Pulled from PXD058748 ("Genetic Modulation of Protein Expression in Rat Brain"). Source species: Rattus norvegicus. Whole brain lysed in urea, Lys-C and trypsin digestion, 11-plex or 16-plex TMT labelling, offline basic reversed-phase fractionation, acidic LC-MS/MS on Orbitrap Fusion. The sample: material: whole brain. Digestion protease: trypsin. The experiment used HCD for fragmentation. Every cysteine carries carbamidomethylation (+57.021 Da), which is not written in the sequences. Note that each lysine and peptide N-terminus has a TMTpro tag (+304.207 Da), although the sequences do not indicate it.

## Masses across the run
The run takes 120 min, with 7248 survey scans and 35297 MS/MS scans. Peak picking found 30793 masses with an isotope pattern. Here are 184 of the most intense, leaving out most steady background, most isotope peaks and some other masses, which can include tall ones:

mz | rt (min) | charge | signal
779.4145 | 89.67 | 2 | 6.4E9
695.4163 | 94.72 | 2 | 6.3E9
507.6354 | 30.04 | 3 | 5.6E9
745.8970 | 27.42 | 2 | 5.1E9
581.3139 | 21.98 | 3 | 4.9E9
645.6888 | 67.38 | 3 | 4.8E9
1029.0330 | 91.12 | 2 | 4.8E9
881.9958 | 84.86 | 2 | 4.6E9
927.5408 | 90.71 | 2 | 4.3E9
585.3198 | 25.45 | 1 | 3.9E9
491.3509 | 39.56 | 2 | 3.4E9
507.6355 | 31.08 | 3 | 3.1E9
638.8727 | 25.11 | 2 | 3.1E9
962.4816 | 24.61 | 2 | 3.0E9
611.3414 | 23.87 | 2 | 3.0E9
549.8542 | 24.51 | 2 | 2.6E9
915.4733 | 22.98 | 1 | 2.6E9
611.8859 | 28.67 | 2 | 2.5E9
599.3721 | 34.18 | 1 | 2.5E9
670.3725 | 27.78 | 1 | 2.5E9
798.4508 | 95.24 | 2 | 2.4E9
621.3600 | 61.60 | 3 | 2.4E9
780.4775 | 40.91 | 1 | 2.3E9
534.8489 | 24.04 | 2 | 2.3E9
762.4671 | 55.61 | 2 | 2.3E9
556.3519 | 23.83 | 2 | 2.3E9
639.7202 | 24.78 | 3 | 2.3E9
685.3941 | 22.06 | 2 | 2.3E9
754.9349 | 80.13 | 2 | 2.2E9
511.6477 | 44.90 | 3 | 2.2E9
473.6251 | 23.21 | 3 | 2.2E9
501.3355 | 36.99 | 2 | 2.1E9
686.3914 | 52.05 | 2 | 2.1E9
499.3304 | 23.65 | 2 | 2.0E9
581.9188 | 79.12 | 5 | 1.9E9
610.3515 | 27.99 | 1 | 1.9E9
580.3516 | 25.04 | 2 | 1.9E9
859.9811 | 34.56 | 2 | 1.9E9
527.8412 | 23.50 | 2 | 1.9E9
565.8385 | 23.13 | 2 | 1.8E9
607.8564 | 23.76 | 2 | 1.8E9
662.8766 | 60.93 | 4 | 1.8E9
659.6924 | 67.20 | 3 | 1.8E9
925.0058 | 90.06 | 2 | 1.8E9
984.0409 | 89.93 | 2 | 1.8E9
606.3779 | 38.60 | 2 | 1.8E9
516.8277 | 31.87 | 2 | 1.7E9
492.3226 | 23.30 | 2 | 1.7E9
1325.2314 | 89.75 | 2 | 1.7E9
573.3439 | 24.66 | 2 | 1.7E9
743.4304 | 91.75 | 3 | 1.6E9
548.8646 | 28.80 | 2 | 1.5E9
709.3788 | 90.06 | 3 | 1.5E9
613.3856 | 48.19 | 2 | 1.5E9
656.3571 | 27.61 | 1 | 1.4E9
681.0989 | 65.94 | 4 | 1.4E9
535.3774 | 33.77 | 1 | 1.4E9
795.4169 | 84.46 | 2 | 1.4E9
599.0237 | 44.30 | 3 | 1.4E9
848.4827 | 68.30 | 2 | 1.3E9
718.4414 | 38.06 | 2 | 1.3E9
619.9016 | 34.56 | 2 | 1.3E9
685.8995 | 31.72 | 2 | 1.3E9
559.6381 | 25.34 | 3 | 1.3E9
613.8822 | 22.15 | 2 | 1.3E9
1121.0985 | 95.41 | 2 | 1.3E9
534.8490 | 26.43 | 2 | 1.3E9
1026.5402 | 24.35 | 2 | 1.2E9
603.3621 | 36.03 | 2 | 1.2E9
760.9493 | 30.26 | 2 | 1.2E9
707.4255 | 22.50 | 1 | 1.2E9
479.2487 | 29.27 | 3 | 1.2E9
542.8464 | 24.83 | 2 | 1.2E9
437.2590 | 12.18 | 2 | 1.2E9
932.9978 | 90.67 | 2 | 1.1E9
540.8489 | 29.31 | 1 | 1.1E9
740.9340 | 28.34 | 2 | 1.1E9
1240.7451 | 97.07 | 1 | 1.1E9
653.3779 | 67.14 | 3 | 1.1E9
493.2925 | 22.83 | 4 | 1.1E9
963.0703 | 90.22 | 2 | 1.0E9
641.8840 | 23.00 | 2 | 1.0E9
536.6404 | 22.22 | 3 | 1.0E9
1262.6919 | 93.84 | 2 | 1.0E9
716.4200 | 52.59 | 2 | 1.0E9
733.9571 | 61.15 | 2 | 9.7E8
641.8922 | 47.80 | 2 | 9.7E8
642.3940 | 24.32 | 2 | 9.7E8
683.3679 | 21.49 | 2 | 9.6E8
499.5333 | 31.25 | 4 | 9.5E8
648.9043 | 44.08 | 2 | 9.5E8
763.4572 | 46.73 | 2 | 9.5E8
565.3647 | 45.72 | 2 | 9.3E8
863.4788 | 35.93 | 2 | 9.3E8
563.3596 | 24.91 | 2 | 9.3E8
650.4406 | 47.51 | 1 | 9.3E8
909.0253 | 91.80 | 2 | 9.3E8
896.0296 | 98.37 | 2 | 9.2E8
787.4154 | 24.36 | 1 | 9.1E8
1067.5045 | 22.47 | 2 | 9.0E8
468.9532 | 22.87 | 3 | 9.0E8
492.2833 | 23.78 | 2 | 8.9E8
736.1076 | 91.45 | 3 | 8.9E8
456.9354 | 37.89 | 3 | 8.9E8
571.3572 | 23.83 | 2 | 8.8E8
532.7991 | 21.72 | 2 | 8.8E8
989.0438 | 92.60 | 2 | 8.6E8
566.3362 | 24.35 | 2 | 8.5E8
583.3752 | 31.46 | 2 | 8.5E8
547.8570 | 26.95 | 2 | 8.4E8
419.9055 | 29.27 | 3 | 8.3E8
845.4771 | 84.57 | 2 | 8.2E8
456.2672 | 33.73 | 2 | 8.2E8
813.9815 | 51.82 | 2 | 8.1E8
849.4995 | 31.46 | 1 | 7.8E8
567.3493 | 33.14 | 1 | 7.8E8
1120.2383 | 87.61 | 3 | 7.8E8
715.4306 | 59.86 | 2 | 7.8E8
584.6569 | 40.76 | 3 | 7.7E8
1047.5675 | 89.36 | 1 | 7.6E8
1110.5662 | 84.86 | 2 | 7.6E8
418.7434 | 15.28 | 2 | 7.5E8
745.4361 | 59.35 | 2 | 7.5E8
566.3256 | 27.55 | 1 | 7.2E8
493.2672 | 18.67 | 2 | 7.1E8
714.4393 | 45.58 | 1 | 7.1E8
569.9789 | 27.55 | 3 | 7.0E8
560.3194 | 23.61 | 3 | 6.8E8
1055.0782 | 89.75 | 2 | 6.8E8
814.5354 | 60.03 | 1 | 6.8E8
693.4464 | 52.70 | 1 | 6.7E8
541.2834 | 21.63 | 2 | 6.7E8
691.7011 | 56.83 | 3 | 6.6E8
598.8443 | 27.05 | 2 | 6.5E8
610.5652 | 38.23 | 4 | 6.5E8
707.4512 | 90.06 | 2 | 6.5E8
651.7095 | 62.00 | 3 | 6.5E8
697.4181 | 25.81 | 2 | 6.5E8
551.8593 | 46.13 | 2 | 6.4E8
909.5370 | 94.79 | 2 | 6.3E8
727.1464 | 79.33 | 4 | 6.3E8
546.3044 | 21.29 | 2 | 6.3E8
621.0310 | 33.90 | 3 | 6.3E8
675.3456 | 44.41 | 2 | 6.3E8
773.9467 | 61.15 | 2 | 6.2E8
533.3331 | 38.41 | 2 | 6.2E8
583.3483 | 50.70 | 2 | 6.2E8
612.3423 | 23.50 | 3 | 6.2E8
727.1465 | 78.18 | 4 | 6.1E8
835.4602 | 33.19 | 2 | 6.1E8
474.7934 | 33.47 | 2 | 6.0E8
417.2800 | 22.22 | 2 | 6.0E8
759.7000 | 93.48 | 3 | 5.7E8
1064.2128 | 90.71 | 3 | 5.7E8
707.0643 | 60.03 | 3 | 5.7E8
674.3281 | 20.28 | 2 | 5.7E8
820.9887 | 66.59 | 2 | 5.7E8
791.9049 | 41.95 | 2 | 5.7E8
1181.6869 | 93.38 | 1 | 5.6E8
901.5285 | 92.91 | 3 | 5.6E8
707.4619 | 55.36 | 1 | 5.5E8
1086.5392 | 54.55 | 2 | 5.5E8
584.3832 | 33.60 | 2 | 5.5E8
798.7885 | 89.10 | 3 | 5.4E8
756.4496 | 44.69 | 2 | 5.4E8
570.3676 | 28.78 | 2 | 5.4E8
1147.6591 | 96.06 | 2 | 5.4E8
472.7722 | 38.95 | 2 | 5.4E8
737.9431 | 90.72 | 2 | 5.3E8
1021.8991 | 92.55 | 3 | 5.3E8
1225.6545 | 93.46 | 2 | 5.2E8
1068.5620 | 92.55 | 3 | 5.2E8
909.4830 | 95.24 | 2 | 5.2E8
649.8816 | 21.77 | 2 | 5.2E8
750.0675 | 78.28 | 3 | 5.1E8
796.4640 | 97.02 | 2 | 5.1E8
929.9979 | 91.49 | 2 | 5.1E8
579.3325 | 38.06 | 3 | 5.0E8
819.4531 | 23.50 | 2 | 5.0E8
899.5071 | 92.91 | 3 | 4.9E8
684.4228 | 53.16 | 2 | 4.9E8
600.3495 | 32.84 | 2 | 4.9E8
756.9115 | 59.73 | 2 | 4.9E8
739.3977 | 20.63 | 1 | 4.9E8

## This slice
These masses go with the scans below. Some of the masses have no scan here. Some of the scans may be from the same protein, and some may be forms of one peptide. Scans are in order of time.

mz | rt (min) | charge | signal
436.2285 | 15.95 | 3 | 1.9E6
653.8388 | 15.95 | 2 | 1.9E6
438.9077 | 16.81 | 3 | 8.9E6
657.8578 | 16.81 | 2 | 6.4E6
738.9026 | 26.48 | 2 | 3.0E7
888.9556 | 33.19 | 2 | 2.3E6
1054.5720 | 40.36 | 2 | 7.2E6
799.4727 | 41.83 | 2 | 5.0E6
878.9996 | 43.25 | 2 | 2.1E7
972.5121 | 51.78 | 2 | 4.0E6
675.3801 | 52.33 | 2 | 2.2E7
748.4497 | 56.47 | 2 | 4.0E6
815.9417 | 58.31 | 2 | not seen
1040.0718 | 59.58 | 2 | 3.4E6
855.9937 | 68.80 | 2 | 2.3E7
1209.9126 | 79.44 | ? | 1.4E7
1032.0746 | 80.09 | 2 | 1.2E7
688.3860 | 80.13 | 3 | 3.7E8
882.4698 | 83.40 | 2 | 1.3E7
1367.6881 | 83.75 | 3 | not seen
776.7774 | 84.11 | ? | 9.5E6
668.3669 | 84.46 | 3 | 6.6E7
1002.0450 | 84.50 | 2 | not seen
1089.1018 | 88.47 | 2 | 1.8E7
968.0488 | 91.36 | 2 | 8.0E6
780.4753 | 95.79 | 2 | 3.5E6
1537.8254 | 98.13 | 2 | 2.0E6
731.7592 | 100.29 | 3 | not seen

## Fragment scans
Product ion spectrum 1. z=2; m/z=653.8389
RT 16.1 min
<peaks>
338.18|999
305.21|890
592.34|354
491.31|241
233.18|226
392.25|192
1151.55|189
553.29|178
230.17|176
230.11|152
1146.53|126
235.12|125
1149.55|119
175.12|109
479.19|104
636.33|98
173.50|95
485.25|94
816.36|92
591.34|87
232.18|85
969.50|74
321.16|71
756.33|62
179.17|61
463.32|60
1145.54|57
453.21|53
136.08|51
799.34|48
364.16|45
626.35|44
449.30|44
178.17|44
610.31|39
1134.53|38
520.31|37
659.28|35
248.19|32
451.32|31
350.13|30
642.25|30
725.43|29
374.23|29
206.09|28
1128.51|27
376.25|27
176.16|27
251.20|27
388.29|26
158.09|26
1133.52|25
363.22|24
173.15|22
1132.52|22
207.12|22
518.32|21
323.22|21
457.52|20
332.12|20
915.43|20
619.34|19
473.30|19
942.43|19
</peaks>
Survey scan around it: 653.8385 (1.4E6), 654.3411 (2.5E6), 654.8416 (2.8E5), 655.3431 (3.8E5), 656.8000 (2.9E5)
Identified fragments:
y1 +R 175.12
y2 +Y 338.18
y3 +D 453.21
y6 +PHE 816.36
y7 +V 915.43
b1 +S 392.25
b2 +V 491.31
b4 +PH 725.43
b4++ 363.22
b6 +ED 969.50
b6++ 485.25
y1-NH3 158.09
y2-NH3 321.16
y6-NH3 799.34
b2-H2O 473.30
a2 463.32
internal-PHE 364.16
internal-PHED 479.19
internal-PHEDY 642.25
immonium Y 136.08
tag ion 305.21
Peptide call: SVPHEDYR, almost certain, 99%
Protein: Myelin expression factor 2 (Myef2, A0A0G2K402)

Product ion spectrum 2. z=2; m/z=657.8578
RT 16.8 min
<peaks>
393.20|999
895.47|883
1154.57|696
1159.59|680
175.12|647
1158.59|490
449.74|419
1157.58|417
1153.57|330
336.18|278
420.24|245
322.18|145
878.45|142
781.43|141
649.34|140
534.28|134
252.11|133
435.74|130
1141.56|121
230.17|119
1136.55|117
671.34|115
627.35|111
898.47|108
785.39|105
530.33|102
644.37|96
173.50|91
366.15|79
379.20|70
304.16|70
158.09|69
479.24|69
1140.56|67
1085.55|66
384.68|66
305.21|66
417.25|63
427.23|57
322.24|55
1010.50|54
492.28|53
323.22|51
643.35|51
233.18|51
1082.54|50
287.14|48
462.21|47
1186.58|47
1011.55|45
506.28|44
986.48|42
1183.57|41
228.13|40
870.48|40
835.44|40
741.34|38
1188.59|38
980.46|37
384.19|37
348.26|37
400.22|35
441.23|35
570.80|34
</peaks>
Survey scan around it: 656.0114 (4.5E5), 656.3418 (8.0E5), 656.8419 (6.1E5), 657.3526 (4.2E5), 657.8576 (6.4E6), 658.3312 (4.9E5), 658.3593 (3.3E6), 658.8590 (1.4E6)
Identified fragments:
y1 +R 175.12
y2 +E 304.16
y3 +I 417.25
y4 +L 530.33
y5 +N 644.37
y6 +H 781.43
y7 +N 895.47
b1 +D 420.24
b2 +N 534.28
b3 +H 671.34
b4 +N 785.39
b4++ 393.20
b5 +L 898.47
b5++ 449.74
b6 +I 1011.55
b6++ 506.28
b7++ +E 570.80
y1-NH3 158.09
y2-NH3 287.14
y3-NH3 400.22
y5-NH3 627.35
y7-NH3 878.45
b4-H2O++ 384.19
b4-NH3++ 384.68
b5-NH3++ 441.23
a3 643.35
a5 870.48
p-NH3++ 649.34
internal-NL 228.13
internal-NH 252.11
internal-NHN 366.15
internal-NHNL 479.24
tag ion 305.21
Peptide call: DNHNLIER, almost certain, 99%
Protein: Transcription factor EC (Tfec, Q63302) (or a close relative)

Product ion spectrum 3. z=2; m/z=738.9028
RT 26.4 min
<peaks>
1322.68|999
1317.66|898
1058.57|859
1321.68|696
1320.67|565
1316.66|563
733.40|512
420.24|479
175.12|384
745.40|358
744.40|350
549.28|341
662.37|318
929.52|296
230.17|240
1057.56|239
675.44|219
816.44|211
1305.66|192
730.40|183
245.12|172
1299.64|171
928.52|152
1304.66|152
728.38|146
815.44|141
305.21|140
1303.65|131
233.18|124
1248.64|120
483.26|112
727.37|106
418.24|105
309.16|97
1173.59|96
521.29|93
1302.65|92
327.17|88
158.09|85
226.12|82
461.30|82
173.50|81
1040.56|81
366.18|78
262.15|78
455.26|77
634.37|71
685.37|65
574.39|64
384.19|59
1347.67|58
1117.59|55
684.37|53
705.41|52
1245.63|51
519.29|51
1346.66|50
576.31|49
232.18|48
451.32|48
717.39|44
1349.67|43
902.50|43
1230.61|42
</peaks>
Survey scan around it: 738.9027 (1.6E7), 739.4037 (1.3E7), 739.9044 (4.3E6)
Identified fragments:
y1 +R 175.12
y2 +S 262.15
y4 +GV 418.24
y5 +T 519.29
y6 +G 576.31
y8 +PA 744.40
y9 +A 815.44
y10 +L 928.52
y11 +E 1057.56
b1 +D 420.24
b2 +E 549.28
b3 +L 662.37
b4 +A 733.40
y1-NH3 158.09
y2-NH3 245.12
y8-NH3 727.37
a2 521.29
a3 634.37
a4 705.41
internal-PAG 226.12
internal-PAGT 327.17
internal-PAGTG 384.19
internal-PAGTGV 483.26
tag ion 305.21
Peptide call: DELAPAGTGVSR, almost certain, 99%
Protein: Amyloid beta precursor like protein 1 (Aplp1, A6J9X4)

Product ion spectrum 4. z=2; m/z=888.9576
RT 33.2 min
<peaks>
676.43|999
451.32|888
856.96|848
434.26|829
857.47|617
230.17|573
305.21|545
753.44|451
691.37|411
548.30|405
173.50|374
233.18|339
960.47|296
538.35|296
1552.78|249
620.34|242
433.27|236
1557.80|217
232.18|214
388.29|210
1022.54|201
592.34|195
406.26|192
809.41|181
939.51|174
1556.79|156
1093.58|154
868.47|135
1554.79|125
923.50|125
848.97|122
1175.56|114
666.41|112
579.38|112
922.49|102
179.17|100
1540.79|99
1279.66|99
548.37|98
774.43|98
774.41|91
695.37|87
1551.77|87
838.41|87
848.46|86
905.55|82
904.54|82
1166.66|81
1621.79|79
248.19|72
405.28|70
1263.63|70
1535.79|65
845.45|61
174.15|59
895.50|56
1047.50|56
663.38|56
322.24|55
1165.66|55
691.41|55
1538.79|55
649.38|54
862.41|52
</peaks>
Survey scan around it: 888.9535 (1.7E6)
Identified fragments:
y1 +K 451.32
y2 +S 538.35
y3 +Q 666.41
y4 +S 753.44
y5 +D 868.47
y6 +A 939.51
b1 +E 434.26
b2 +W 620.34
b3 +A 691.37
b4 +M(ox) 838.41
y3-NH3 649.38
y7-CH4SO 1022.54
y8-CH4SO 1093.58
y9-CH4SO 1279.66
b4-CH4SO 774.41
b5-CH4SO 845.45
b6-CH4SO 960.47
b7-CH4SO 1047.50
b8-CH4SO 1175.56
a1 406.26
a2 592.34
a3 663.38
p-CH4SO++ 856.96
tag ion 305.21
Peptide call: EWAM(ox)ADSQSK, almost certain, 99%
Protein: Amyloid beta precursor like protein 1 (Aplp1, A6J9X4)

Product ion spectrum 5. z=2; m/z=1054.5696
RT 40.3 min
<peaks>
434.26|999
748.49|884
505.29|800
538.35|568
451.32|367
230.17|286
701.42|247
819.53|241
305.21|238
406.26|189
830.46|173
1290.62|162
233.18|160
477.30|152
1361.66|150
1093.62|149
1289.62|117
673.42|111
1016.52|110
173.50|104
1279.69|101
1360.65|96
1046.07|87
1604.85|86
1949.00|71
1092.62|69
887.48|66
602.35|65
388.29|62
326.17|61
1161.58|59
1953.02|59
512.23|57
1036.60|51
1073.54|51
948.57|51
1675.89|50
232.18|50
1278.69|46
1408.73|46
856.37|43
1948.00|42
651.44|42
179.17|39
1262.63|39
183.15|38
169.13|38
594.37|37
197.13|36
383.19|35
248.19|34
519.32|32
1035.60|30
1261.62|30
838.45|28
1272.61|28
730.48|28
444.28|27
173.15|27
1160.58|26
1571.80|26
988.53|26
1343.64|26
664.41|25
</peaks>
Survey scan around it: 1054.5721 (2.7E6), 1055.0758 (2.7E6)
Identified fragments:
y1 +K 451.32
y2 +S 538.35
y3 +I 651.44
y4 +P 748.49
y5 +A 819.53
y6 +E 948.57
y7 +S 1035.60
y8 +G 1092.62
y10 +GE 1278.69
b1 +E 434.26
b2 +A 505.29
b3 +P 602.35
b4 +V 701.42
b5 +E 830.46
b6 +G 887.48
b7 +E 1016.52
b8 +G 1073.54
b9 +S 1160.58
b10 +E 1289.62
b11 +A 1360.65
y4-H2O 730.48
a1 406.26
a2 477.30
a4 673.42
a7 988.53
a10 1261.62
internal-PV-CO 169.13
internal-PV 197.13
internal-PVE 326.17
internal-PVEG 383.19
internal-PVEGE 512.23
tag ion 305.21
a10 isotope 1262.63
b10 isotope 1290.62
b11 isotope 1361.66
Peptide call: EAPVEGEGSEAPISK, almost certain, 99%
Protein: SH3 and PX domains 2A (Sh3pxd2a, A0ABK0LP68)

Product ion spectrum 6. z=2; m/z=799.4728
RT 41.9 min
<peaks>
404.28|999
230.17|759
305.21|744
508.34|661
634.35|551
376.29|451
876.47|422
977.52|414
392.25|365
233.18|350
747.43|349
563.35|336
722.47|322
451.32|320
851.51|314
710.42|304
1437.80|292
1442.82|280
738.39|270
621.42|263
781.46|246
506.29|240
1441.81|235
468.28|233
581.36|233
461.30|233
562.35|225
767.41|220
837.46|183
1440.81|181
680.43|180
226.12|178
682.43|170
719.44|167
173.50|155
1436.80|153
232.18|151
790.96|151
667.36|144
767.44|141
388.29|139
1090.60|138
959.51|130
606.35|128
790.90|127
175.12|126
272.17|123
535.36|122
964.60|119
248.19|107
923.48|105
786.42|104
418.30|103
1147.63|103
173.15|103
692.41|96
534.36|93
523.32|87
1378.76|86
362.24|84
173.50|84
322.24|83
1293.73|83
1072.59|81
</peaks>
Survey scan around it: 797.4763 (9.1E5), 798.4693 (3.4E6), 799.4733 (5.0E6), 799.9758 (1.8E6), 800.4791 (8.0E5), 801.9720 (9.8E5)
Identified fragments:
y1 +K 451.32
y2 +G 508.34
y3 +L 621.42
y4 +T 722.47
y5 +E 851.51
y6 +I 964.60
b1 +S 392.25
b2 +N 506.29
b3 +Q 634.35
b4 +I 747.43
b5 +E 876.47
b6 +T 977.52
b7 +L 1090.60
b8 +G 1147.63
b6-H2O 959.51
b7-H2O 1072.59
a3 606.35
a4 719.44
p-NH3++ 790.96
tag ion 305.21
Peptide call: SNQIETLGK, almost certain, 99%
Protein: General transcription factor 3C polypeptide 1 (Gtf3c1, Q63505)

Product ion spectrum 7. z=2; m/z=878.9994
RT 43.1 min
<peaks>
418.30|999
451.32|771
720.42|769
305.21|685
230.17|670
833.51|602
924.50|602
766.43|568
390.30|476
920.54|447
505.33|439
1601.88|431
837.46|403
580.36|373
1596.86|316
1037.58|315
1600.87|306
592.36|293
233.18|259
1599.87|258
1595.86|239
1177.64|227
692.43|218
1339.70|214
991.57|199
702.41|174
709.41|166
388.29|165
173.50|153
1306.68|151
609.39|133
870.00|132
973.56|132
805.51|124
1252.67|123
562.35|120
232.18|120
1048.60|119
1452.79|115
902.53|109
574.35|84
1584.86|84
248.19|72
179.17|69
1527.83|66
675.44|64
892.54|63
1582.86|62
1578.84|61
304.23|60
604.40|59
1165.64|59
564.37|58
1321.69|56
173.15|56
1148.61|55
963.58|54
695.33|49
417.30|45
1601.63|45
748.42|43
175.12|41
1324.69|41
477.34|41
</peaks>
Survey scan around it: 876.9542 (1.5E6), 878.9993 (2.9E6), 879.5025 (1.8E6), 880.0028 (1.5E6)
Identified fragments:
y1 +K 451.32
y2 +E 580.36
y3 +E 709.41
y4 +G 766.43
y5 +A 837.46
y6 +S 924.50
y7 +L 1037.58
y8 +Q 1165.64
y9 +S 1252.67
y10 +S 1339.70
b1 +L 418.30
b2 +S 505.33
b3 +S 592.36
b4 +Q 720.42
b5 +L 833.51
b6 +S 920.54
b7 +A 991.57
b8 +G 1048.60
b9 +E 1177.64
b10 +E 1306.68
y2-H2O 562.35
y4-H2O 748.42
y8-NH3 1148.61
y10-H2O 1321.69
b3-H2O 574.35
b4-H2O 702.41
b6-H2O 902.53
b7-H2O 973.56
a1 390.30
a2 477.34
a3 564.37
a4 692.43
a5 805.51
a6 892.54
a7 963.58
p-H2O++ 870.00
tag ion 305.21
Peptide call: LSSQLSAGEEK, almost certain, 99%
Protein: Protein LYRIC (Mtdh, Q9Z1W6)

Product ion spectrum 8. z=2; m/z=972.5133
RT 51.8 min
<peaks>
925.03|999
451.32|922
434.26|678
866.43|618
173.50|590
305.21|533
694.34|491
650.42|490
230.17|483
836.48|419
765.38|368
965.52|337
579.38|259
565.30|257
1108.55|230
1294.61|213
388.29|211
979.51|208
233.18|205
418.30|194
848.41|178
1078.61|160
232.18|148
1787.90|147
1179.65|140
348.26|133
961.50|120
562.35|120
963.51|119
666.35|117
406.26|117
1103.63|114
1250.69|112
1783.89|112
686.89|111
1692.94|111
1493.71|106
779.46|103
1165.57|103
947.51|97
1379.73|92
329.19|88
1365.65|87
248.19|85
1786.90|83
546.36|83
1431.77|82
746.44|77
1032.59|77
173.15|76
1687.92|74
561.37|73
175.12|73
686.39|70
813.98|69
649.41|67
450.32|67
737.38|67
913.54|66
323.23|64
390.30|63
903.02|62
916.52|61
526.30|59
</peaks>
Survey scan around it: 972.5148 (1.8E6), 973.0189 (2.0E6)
Identified fragments:
y1 +K 451.32
y2 +Q 579.38
y3 +A 650.42
y4 +E 779.46
y5 +G 836.48
y6 +E 965.52
y7 +I 1078.61
y8 +T 1179.65
y9 +A 1250.69
y10 +E 1379.73
b1 +E 434.26
b2 +M 565.30
b3 +E 694.34
b4 +A 765.38
b5 +T 866.43
b6 +I 979.51
b7 +E 1108.55
b8 +G 1165.57
b9 +E 1294.61
b10 +A 1365.65
b11 +Q 1493.71
y2-H2O 561.37
y2-NH3 562.35
y6-H2O 947.51
b5-H2O 848.41
b6-H2O 961.50
a1 406.26
a3 666.35
a4 737.38
p-H2O++ 963.51
tag ion 305.21
Peptide call: EMEATIEGEAQK, almost certain, 99%
Protein: Cordon-bleu WH2 repeat protein-like 1 (Cobll1, A0ABK0LX00)

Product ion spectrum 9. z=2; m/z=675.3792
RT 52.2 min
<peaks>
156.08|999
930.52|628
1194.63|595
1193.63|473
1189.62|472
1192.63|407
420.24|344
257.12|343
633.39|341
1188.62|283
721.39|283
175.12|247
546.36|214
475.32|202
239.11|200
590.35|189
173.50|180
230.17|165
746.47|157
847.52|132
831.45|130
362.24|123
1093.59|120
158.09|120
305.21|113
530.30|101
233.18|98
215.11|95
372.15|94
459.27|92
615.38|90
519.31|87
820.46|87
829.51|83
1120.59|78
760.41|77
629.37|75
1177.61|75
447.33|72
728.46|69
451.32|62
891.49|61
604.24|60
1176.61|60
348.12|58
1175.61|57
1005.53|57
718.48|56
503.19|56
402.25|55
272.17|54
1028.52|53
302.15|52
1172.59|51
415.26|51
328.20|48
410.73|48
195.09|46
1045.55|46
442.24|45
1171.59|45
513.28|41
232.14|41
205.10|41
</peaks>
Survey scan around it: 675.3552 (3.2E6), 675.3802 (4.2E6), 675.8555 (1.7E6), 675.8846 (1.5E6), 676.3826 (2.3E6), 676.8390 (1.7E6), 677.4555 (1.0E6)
Identified fragments:
y1 +R 175.12
y2 +G 232.14
y4 +GL 402.25
y5 +G 459.27
y6 +A 530.30
y7 +V 629.37
y8 +M 760.41
y9 +A 831.45
y10 +V 930.52
b1 +D 420.24
b2 +V 519.31
b3 +A 590.35
b4 +M 721.39
b5 +V 820.46
b6 +A 891.49
b8 +GG 1005.53
y1-NH3 158.09
y2-NH3 215.11
y3-NH3 328.20
y5-NH3 442.24
y6-NH3 513.28
internal-VAM 302.15
tag ion 305.21
Peptide call: DVAMVAGGLGR, almost certain, 99%
Protein: V-type proton ATPase subunit S1 (Atp6ap1, O54715)

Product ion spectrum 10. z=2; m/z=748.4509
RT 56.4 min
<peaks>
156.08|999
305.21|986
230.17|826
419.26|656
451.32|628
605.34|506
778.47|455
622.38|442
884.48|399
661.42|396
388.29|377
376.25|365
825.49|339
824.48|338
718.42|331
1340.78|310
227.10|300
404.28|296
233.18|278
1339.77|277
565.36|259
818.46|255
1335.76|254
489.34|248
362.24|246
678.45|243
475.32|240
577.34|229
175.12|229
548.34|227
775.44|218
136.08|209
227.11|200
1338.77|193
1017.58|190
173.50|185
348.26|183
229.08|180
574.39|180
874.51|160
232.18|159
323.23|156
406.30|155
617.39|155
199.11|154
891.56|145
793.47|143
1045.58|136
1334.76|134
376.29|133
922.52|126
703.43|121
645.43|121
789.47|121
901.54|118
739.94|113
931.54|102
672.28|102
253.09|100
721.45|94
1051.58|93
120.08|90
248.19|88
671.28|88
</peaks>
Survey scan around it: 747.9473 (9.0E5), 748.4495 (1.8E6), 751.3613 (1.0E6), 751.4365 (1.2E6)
Identified fragments:
y1 +K 451.32
y2 +N 565.36
y3 +G 622.38
y4 +V 721.45
y5 +G 778.47
y6 +I 891.56
b1 +N 419.26
b2 +W 605.34
b3 +I 718.42
b4 +G 775.44
b5 +V 874.51
b6 +G 931.54
b7 +N 1045.58
y2-NH3 548.34
a2 577.34
a7 1017.58
p-NH3++ 739.94
tag ion 305.21
Peptide call: NWIGVGNK, highly likely, 90%
Protein: C-type lectin domain family 2 member D2 (Clec2d2, A4KWA5) (or a close relative)

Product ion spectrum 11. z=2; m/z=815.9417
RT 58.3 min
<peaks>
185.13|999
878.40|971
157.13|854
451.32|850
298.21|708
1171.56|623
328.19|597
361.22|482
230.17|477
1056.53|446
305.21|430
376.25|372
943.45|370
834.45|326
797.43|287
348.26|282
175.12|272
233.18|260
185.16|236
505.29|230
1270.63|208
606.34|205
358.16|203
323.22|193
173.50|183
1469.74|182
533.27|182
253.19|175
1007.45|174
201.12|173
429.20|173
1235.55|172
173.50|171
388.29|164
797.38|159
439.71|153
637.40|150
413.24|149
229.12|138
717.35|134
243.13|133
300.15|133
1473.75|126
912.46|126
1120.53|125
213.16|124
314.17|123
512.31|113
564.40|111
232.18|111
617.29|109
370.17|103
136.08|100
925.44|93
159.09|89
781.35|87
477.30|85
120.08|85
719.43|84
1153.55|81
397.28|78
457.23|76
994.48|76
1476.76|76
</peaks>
Identified fragments:
y1 +K 451.32
y2 +W 637.40
y3 +C 797.43
y4 +D 912.46
b1 +A 376.25
b2 +E 505.29
b3 +T 606.34
b4 +L 719.43
b5 +D 834.45
b6 +C 994.48
a1 348.26
a2 477.30
immonium W 159.09
tag ion 305.21
Peptide call: AETLDCWK, almost certain, 99%
Protein: Adhesion G protein-coupled receptor L2 (Adgrl2, O88923)

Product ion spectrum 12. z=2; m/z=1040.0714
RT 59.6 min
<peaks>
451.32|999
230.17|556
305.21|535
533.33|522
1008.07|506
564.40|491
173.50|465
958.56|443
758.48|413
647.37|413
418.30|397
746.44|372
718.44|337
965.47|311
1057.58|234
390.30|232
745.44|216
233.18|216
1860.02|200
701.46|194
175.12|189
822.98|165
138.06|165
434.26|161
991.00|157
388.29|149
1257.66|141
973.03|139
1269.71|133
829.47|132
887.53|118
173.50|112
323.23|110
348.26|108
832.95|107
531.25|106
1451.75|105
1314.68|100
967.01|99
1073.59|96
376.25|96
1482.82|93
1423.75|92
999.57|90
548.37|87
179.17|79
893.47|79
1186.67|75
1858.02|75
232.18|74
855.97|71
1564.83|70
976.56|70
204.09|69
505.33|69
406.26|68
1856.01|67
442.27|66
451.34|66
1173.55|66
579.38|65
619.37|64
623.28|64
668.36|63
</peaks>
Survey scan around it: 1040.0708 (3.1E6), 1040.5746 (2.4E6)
Identified fragments:
y1 +K 451.32
y2 +I 564.40
y3 +H 701.46
y4 +G 758.48
y5 +E 887.53
y6 +A 958.56
y7 +D 1073.59
y8 +L 1186.67
b1 +L 418.30
b2 +D 533.33
b3 +N 647.37
b4 +V 746.44
b5 +M(ox) 893.47
y9-CH4SO 1269.71
y11-CH4SO 1482.82
b5-CH4SO 829.47
b7-CH4SO 1057.58
b9-CH4SO 1257.66
b10-CH4SO 1314.68
b11-CH4SO 1451.75
b12-CH4SO 1564.83
a1 390.30
a2 505.33
a3 619.37
a4 718.44
p-CH4SO++ 1008.07
tag ion 305.21
Peptide call: LDNVM(ox)LDAEGHIK, almost certain, 99%
Protein: Protein kinase C gamma type (Prkcg, P63319)

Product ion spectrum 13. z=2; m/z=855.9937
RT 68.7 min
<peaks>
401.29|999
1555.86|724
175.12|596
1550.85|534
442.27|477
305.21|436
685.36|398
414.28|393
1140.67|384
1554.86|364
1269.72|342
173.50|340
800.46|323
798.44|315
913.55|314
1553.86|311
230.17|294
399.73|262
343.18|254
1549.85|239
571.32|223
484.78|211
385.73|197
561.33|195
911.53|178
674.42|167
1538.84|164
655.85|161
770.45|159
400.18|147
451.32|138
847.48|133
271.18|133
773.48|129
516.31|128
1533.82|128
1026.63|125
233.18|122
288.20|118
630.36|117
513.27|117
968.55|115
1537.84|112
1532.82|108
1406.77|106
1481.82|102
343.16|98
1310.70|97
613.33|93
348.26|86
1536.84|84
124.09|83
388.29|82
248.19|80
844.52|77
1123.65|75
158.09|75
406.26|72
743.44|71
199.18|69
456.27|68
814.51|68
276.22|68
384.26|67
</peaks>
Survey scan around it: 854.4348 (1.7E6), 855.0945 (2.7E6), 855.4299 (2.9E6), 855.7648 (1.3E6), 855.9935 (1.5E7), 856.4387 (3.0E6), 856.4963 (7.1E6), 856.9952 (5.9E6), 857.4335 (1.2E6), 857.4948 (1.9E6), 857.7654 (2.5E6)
Identified fragments:
y1 +R 175.12
y2 +I 288.20
y3 +I 401.29
y4 +D 516.31
y5 +N 630.36
y6 +I 743.44
y7 +G 800.46
y8 +I 913.55
y9 +I 1026.63
y10 +N 1140.67
y11 +E 1269.72
b1 +H 442.27
b2 +E 571.32
b3 +N 685.36
b4 +I 798.44
b5 +I 911.53
b6 +G 968.55
b6++ 484.78
b9 +IND 1310.70
b9++ 655.85
y1-NH3 158.09
y2-NH3 271.18
y3-NH3 384.26
y5-NH3 613.33
y10-NH3 1123.65
a1 414.28
a4 770.45
p-NH3++ 847.48
internal-IND 343.16
internal-GIND 400.18
tag ion 305.21
Peptide call: HENIIGINDIIR, almost certain, 99%
Protein: Mitogen-activated protein kinase 1 (Mapk1, P63086)

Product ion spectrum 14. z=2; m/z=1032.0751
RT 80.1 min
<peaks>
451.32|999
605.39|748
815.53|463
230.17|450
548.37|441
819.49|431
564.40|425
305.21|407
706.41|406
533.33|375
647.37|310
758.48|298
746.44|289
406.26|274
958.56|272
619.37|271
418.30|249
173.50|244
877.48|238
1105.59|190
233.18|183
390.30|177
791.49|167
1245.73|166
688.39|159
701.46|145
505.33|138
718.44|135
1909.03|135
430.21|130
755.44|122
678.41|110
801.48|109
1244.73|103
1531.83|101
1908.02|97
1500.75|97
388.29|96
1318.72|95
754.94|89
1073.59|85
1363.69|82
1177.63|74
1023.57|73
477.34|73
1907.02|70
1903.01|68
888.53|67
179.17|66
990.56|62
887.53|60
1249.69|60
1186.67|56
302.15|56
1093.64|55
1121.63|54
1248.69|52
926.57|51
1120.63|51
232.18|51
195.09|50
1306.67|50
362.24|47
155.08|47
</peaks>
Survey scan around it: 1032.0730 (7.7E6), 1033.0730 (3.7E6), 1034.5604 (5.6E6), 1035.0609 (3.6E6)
Compared with scan 12, the neutral mass is about 15.99 Da lighter. The peaks in common include scan 12's y1, y2, y3, y4, y5, y6, y7 and y8. Moved by the same mass: that scan's b5 to 877.48.
Identified fragments:
y1 +K 451.32
y2 +I 564.40
y3 +H 701.46
y4 +G 758.48
y5 +E 887.53
y6 +A 958.56
y7 +D 1073.59
y8 +L 1186.67
b1 +L 418.30
b2 +D 533.33
b3 +N 647.37
b4 +V 746.44
b5 +M 877.48
b6 +L 990.56
b7 +D 1105.59
a1 390.30
a2 505.33
a3 619.37
a4 718.44
tag ion 305.21
y5 isotope 888.53
Peptide call: LDNVMLDAEGHIK, almost certain, 99%
Protein: Protein kinase C gamma type (Prkcg, P63319)

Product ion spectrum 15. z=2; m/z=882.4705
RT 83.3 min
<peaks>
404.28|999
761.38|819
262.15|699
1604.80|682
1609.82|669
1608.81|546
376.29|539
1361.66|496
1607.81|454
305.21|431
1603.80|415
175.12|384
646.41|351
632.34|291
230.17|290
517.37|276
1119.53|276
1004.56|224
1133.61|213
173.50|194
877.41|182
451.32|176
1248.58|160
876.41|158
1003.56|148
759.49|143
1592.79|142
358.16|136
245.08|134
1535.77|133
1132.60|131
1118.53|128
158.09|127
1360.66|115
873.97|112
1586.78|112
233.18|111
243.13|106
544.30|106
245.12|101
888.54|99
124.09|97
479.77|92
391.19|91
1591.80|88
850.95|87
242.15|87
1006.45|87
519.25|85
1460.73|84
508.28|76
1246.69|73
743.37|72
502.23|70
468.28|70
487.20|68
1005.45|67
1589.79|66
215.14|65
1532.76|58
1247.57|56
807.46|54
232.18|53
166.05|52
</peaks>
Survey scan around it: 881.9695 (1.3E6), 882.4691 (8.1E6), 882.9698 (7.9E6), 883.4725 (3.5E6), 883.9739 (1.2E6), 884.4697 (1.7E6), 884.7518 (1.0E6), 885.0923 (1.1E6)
Identified fragments:
y1 +R 175.12
y2 +S 262.15
y3 +E 391.19
y4 +Q 519.25
y5 +L 632.34
y6 +E 761.38
y7 +D 876.41
y8 +E 1005.45
y9 +L 1118.53
y10 +E 1247.57
y11 +L 1360.66
b1 +V 404.28
b2 +L 517.37
b3 +E 646.41
b4 +L 759.49
b5 +E 888.54
b6 +D 1003.56
b7 +E 1132.60
y1-NH3 158.09
y2-NH3 245.12
y4-NH3 502.23
y6-H2O 743.37
a1 376.29
internal-LE-CO 215.14
internal-LQ 242.15
internal-LE 243.13
internal-ED 245.08
internal-LED 358.16
internal-ELED 487.20
tag ion 305.21
Peptide call: VLELEDELQESR, almost certain, 99%
Protein: Golgin A3 (Golga3, D3ZLD5)

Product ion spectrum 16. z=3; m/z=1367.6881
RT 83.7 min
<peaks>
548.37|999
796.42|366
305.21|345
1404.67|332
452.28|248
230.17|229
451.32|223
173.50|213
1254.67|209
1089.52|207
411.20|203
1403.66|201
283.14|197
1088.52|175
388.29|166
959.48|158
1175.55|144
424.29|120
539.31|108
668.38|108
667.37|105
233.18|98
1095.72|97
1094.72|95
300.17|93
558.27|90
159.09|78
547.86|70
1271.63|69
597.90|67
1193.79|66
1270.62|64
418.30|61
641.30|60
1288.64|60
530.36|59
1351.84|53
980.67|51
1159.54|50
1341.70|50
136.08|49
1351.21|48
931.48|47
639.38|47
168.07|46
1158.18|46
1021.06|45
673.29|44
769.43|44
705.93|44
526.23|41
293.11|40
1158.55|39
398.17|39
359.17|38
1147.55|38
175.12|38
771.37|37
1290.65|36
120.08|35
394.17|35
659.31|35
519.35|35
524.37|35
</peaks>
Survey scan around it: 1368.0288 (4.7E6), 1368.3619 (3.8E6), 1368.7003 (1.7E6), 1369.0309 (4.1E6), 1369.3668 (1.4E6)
Identified fragments:
y1 +K 451.32
y2 +P 548.37
y3 +K 980.67
y4 +N 1094.72
y4++ 547.86
y5 +V 1193.79
b1 +F 452.28
b2 +S 539.31
b3 +Q 667.37
b4 +E 796.42
b5 +Y 959.48
b6 +E 1088.52
b7 +S 1175.55
b8 +I 1288.64
b9 +D 1403.66
y2-H2O 530.36
b8-H2O 1270.62
a1 424.29
a3 639.38
a5 931.48
a7 1147.55
internal-PGQ 283.14
internal-EY 293.11
internal-DPGQ 398.17
internal-PGQQ 411.20
internal-PGQQF 558.27
internal-PGQQFT 659.31
immonium F 120.08
immonium Y 136.08
immonium W 159.09
tag ion 305.21
b6 isotope 1089.52
y4 isotope 1095.72
b8-H2O isotope 1271.63
b9 isotope 1404.67
Peptide call: FSQEYESIDPGQQFTWENSNSEVNKPK, almost certain, 99%
Protein: Receptor-type tyrosine-protein phosphatase F (Ptprf, Q64604)

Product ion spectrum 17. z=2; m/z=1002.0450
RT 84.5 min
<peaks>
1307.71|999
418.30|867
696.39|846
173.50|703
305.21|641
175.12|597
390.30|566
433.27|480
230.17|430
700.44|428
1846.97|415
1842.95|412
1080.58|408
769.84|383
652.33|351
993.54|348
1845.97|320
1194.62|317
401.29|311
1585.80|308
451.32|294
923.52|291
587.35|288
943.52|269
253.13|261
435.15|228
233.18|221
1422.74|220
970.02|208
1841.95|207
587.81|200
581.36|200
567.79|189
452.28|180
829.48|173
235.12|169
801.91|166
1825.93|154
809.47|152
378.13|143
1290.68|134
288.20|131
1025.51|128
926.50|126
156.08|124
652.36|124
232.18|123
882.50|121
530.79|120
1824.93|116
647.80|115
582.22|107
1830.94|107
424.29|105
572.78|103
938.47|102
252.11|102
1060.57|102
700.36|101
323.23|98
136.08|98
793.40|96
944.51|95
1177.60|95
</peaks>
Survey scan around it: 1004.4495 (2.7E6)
Identified fragments:
y1 +R 175.12
y2 +I 288.20
y3 +L 401.29
y5 +GE 587.35
y6 +I 700.44
y7 +E 829.48
y8 +N 943.52
y9 +H 1080.58
y10 +N 1194.62
y11 +L 1307.71
y12 +D 1422.74
y13 +Y 1585.80
y13++ 793.40
b1 +L 418.30
b2 +Y 581.36
b3 +D 696.39
b4 +L 809.47
b5 +N 923.52
b6 +H 1060.57
b7++ +N 587.81
b8++ +E 652.33
b11++ +IGE 801.91
y8-NH3 926.50
y10-NH3 1177.60
y11-NH3 1290.68
b9-NH3++ 700.36
a1 390.30
p-NH3++ 993.54
internal-NH 252.11
immonium Y 136.08
tag ion 305.21
Peptide call: LYDLNHNEIGELIR, almost certain, 99%
Protein: U5 small nuclear ribonucleoprotein 200 kDa helicase (Snrnp200, F1LNJ2)

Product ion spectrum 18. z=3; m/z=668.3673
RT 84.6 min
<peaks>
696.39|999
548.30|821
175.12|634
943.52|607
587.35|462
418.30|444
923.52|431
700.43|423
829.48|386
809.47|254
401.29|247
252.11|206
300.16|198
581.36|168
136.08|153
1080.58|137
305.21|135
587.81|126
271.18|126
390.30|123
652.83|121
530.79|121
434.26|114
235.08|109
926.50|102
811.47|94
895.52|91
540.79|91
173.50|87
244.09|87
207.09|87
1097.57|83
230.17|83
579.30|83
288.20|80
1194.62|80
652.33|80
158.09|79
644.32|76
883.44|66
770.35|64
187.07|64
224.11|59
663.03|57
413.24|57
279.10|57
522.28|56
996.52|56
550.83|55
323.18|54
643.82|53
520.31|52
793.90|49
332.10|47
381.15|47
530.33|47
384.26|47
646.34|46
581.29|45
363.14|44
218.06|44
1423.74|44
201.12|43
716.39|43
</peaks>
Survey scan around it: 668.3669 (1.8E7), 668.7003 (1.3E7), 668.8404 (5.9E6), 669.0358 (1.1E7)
Same neutral mass as scan 17, at another charge and at about the same time. Shared peaks include scan 17's y2, y3, y5, y6, y7, y8, y9 and y10.
Identified fragments:
y1 +R 175.12
y2 +I 288.20
y3 +L 401.29
y4 +E 530.33
y5 +G 587.35
y6 +I 700.43
y7 +E 829.48
y8 +N 943.52
y9 +H 1080.58
y9++ 540.79
y10 +N 1194.62
b1 +L 418.30
b2 +Y 581.36
b3 +D 696.39
b4 +L 809.47
b5 +N 923.52
b6++ +H 530.79
b7++ +N 587.81
b8++ +E 652.33
y1-NH3 158.09
y2-NH3 271.18
y3-NH3 384.26
y7-H2O 811.47
y8-NH3 926.50
b6-NH3++ 522.28
b7-NH3++ 579.30
b8-NH3++ 643.82
a1 390.30
a5 895.52
internal-GE 187.07
internal-NH-CO 224.11
internal-NE 244.09
internal-NH 252.11
internal-YD 279.10
internal-EIG 300.16
internal-HNE-H2O 363.14
internal-HNE 381.15
internal-IGEL 413.24
immonium Y 136.08
tag ion 305.21
b8-NH3++ isotope 644.32
b8++ isotope 652.83
Peptide call: LYDLNHNEIGELIR, almost certain, 99%
Protein: U5 small nuclear ribonucleoprotein 200 kDa helicase (Snrnp200, F1LNJ2)

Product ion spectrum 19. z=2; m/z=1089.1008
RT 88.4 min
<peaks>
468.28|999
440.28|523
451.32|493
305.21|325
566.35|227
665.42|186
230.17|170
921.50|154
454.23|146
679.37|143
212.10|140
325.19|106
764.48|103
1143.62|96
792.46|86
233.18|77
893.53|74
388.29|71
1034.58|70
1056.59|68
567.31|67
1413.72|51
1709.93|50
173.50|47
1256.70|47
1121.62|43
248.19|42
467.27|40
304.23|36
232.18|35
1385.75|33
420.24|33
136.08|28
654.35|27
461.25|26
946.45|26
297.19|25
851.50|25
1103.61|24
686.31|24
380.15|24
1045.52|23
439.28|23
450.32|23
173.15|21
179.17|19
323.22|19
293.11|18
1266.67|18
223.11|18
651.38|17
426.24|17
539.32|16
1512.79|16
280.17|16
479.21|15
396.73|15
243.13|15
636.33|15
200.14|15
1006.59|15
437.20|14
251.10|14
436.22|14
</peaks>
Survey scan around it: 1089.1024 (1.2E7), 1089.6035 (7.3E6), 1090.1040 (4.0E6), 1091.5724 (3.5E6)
Identified fragments:
y1 +K 451.32
y2 +D 566.35
y3 +V 665.42
y4 +V 764.48
y5 +E 893.53
y6 +Y 1056.59
y7 +S 1143.62
y8 +L 1256.70
y9 +E 1385.75
y12 +PNI 1709.93
b1 +Y 468.28
b3 +PN 679.37
b4 +I 792.46
b5 +E 921.50
b6 +L 1034.58
b7 +S 1121.62
b9 +YE 1413.72
b10 +V 1512.79
b7-H2O 1103.61
b8-H2O 1266.67
a1 440.28
a3 651.38
a6 1006.59
internal-PN 212.10
internal-SY-CO 223.11
internal-IE 243.13
internal-SY 251.10
internal-YE 293.11
internal-PNI 325.19
internal-SYE 380.15
internal-PNIE 454.23
internal-SYEV 479.21
internal-PNIEL 567.31
internal-PNIELS 654.35
immonium Y 136.08
tag ion 305.21
Peptide call: YPNIELSYEVVDK, almost certain, 99%
Protein: U5 small nuclear ribonucleoprotein 200 kDa helicase (Snrnp200, F1LNJ2)

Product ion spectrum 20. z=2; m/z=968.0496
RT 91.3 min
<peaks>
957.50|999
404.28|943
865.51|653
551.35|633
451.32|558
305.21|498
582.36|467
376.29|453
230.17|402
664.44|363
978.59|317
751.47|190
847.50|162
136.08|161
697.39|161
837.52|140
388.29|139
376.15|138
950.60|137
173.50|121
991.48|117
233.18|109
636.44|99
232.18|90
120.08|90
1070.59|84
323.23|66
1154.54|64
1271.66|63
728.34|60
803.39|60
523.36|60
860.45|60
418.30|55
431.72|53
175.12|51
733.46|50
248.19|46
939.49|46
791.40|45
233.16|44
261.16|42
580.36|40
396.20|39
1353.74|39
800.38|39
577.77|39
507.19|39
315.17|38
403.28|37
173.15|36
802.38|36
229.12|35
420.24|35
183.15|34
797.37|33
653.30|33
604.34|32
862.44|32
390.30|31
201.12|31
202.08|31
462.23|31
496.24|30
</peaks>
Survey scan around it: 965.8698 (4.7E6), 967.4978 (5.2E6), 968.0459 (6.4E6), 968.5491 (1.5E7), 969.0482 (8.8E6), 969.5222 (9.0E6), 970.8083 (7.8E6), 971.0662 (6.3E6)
Identified fragments:
y1 +K 451.32
y2 +M 582.36
y3 +D 697.39
y4 +Y 860.45
y5 +P 957.50
y6 +I 1070.59
y8 +SN 1271.66
b1 +V 404.28
b2 +F 551.35
b3 +I 664.44
b4 +S 751.47
b5 +N 865.51
b6 +I 978.59
b9 +PYD 1353.74
y5-H2O 939.49
b4-H2O 733.46
b5-H2O 847.50
a1 376.29
a2 523.36
a3 636.44
a5 837.52
a6 950.60
internal-IS 201.12
internal-SN 202.08
internal-FI-CO 233.16
internal-FI 261.16
internal-ISN 315.17
internal-PYD 376.15
internal-FISN 462.23
internal-PYDM 507.19
immonium F 120.08
immonium Y 136.08
tag ion 305.21
Peptide call: VFISNIPYDMK, almost certain, 99%
Protein: Myelin expression factor 2 (Myef2, A0A0G2K402)

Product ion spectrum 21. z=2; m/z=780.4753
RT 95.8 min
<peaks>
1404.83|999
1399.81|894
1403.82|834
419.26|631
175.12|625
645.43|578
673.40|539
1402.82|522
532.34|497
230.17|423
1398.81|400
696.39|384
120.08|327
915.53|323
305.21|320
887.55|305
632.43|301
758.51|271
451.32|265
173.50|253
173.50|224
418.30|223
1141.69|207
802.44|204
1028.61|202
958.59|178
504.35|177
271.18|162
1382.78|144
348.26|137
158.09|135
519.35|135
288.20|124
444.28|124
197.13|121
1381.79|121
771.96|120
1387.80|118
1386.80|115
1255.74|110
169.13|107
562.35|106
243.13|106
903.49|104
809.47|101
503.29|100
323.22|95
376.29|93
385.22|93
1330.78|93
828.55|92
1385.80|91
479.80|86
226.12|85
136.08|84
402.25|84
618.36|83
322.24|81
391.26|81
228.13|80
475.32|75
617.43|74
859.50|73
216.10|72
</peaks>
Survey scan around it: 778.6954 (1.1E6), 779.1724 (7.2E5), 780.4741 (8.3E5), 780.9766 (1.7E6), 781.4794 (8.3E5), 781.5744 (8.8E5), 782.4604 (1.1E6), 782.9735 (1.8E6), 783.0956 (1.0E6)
Identified fragments:
y1 +R 175.12
y2 +L 288.20
y3 +N 402.25
y4 +T 503.29
y6 +AV 673.40
y7 +E 802.44
y8 +I 915.53
y9 +I 1028.61
y10 +L 1141.69
b1 +N 419.26
b2 +L 532.34
b3 +I 645.43
b4 +I 758.51
b5 +E 887.55
b6 +A 958.59
y1-NH3 158.09
y2-NH3 271.18
y3-NH3 385.22
a1 391.26
a2 504.35
a3 617.43
p-NH3++ 771.96
tag ion 305.21
Peptide call: NLIIEAVTNLR, almost certain, 99%
Protein: General transcription factor 3C polypeptide 1 (Gtf3c1, Q63505)

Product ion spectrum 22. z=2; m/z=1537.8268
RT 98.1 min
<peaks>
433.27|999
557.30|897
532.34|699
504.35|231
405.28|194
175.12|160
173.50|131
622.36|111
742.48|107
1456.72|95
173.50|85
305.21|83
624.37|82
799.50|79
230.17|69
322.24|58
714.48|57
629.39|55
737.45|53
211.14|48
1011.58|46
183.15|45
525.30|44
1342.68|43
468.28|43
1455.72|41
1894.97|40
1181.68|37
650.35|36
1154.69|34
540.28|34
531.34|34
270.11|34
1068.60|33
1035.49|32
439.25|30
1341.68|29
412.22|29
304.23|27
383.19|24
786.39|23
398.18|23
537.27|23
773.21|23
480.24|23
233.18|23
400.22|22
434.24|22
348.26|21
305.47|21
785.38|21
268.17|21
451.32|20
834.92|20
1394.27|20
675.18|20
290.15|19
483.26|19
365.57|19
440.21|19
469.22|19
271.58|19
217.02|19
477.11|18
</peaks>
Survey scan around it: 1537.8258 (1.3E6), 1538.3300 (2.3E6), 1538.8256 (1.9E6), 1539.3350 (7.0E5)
Identified fragments:
y1 +R 175.12
y2 +D 290.15
y5 +GPL 557.30
y13 1341.68
y15 +GG 1455.72
b1 +Q 433.27
b2 +V 532.34
b3 +P 629.39
b4 +L 742.48
b5 +G 799.50
b7 +PD 1011.58
b8 +G 1068.60
b9 +L 1181.68
y4-NH3 483.26
y5-NH3 540.28
a1 405.28
a2 504.35
a4 714.48
internal-PL-CO 183.15
internal-PL 211.14
internal-PLG 268.17
internal-GPD 270.11
internal-LGPD 383.19
internal-PLLD 439.25
internal-PLGPD 480.24
internal-PLGPDG 537.27
tag ion 305.21
y13 isotope 1342.68
Peptide call: QVPLGPDGLPLLDGGPPLGSFADGPLDR, highly likely, 90%
Protein: Splicing regulator ARVCF (Arvcf, B4F7F3)

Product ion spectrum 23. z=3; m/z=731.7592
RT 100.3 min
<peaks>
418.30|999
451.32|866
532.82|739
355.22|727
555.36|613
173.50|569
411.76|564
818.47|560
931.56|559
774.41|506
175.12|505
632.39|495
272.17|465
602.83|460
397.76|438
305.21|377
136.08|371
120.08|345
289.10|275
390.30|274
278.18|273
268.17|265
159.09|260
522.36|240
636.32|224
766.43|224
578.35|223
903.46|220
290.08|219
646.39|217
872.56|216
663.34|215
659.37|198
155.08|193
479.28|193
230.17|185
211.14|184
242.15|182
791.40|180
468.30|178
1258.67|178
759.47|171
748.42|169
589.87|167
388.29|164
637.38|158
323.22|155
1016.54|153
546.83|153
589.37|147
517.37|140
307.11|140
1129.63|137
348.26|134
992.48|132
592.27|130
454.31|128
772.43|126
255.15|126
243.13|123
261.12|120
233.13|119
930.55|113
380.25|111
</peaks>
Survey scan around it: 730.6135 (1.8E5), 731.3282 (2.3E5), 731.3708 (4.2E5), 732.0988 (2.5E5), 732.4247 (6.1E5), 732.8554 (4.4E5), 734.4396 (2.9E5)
Identified fragments:
y1 +R 175.12
y2 +P 272.17
y6 774.41
y7 +E 903.46
y8 +L 1016.54
y9 +L 1129.63
y10 +E 1258.67
b1 +L 418.30
b2 +H 555.36
b2++ 278.18
b4++ +PG 355.22
b5++ +L 411.76
b6++ +L 468.30
b7++ +E 532.82
b8++ +L 589.37
y2-NH3 255.15
a1 390.30
internal-PGL 268.17
immonium Y 136.08
tag ion 305.21
b8++ isotope 589.87
Peptide call: LHPGLLELLEPYLEPR, almost certain, 99%
Protein: Torsin-3A (Tor3a, Q5M936)

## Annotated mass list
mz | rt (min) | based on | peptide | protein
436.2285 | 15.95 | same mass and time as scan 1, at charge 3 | SVPHEDYR | Myef2
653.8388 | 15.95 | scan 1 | SVPHEDYR | Myef2
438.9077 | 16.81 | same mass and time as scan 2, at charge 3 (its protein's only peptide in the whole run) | DNHNLIER | Tfec (or a close relative) (rests on one peptide)
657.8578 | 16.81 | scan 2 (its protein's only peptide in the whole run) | DNHNLIER | Tfec (or a close relative) (rests on one peptide)
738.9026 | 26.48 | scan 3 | DELAPAGTGVSR | Aplp1
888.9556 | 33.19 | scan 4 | EWAM(ox)ADSQSK | Aplp1
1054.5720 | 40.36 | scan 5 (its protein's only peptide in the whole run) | EAPVEGEGSEAPISK | Sh3pxd2a (rests on one peptide)
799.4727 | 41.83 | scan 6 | SNQIETLGK | Gtf3c1
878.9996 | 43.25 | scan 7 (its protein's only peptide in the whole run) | LSSQLSAGEEK | Mtdh (rests on one peptide)
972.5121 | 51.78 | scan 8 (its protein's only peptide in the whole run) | EMEATIEGEAQK | Cobll1 (rests on one peptide)
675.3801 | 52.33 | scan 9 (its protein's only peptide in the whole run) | DVAMVAGGLGR | Atp6ap1 (rests on one peptide)
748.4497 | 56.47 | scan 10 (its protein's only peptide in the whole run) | NWIGVGNK | Clec2d2 (or a close relative) (rests on one peptide)
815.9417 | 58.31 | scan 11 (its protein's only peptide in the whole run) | AETLDCWK | Adgrl2 (rests on one peptide)
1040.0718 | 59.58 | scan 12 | LDNVM(ox)LDAEGHIK | Prkcg
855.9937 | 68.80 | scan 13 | HENIIGINDIIR | Mapk1
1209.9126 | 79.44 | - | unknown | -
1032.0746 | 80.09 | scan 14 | LDNVMLDAEGHIK | Prkcg
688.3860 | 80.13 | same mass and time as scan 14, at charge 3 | LDNVMLDAEGHIK | Prkcg
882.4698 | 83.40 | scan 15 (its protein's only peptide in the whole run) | VLELEDELQESR | Golga3 (rests on one peptide)
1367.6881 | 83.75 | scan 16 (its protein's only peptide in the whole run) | FSQEYESIDPGQQFTWENSNSEVNKPK | Ptprf (rests on one peptide)
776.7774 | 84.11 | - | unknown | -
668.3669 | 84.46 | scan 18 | LYDLNHNEIGELIR | Snrnp200
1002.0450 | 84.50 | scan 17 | LYDLNHNEIGELIR | Snrnp200
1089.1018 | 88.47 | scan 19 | YPNIELSYEVVDK | Snrnp200
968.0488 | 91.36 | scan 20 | VFISNIPYDMK | Myef2
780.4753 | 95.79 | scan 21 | NLIIEAVTNLR | Gtf3c1
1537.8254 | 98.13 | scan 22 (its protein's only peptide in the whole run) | QVPLGPDGLPLLDGGPPLGSFADGPLDR | Arvcf (rests on one peptide)
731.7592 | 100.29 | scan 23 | LHPGLLELLEPYLEPR | Tor3a

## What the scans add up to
- Scans 1 and 20: 2 peptides of Myelin expression factor 2 (Myef2, A0A0G2K402). These scans cover residues 93-103 and 302-309 of its 591 residues.
- Scans 3 and 4: 2 peptides of Amyloid beta precursor like protein 1 (Aplp1, A6J9X4). These scans cover residues 335-344 and 572-583 of its 654 residues.
- Scans 6 and 21: 2 peptides of General transcription factor 3C polypeptide 1 (Gtf3c1, Q63505). These scans cover residues 270-278 and 618-628 of its 2148 residues.
- Scans 17, 18 and 19: 2 peptides of U5 small nuclear ribonucleoprotein 200 kDa helicase (Snrnp200, F1LNJ2). These scans cover residues 1153-1166 and 2017-2029 of its 2139 residues.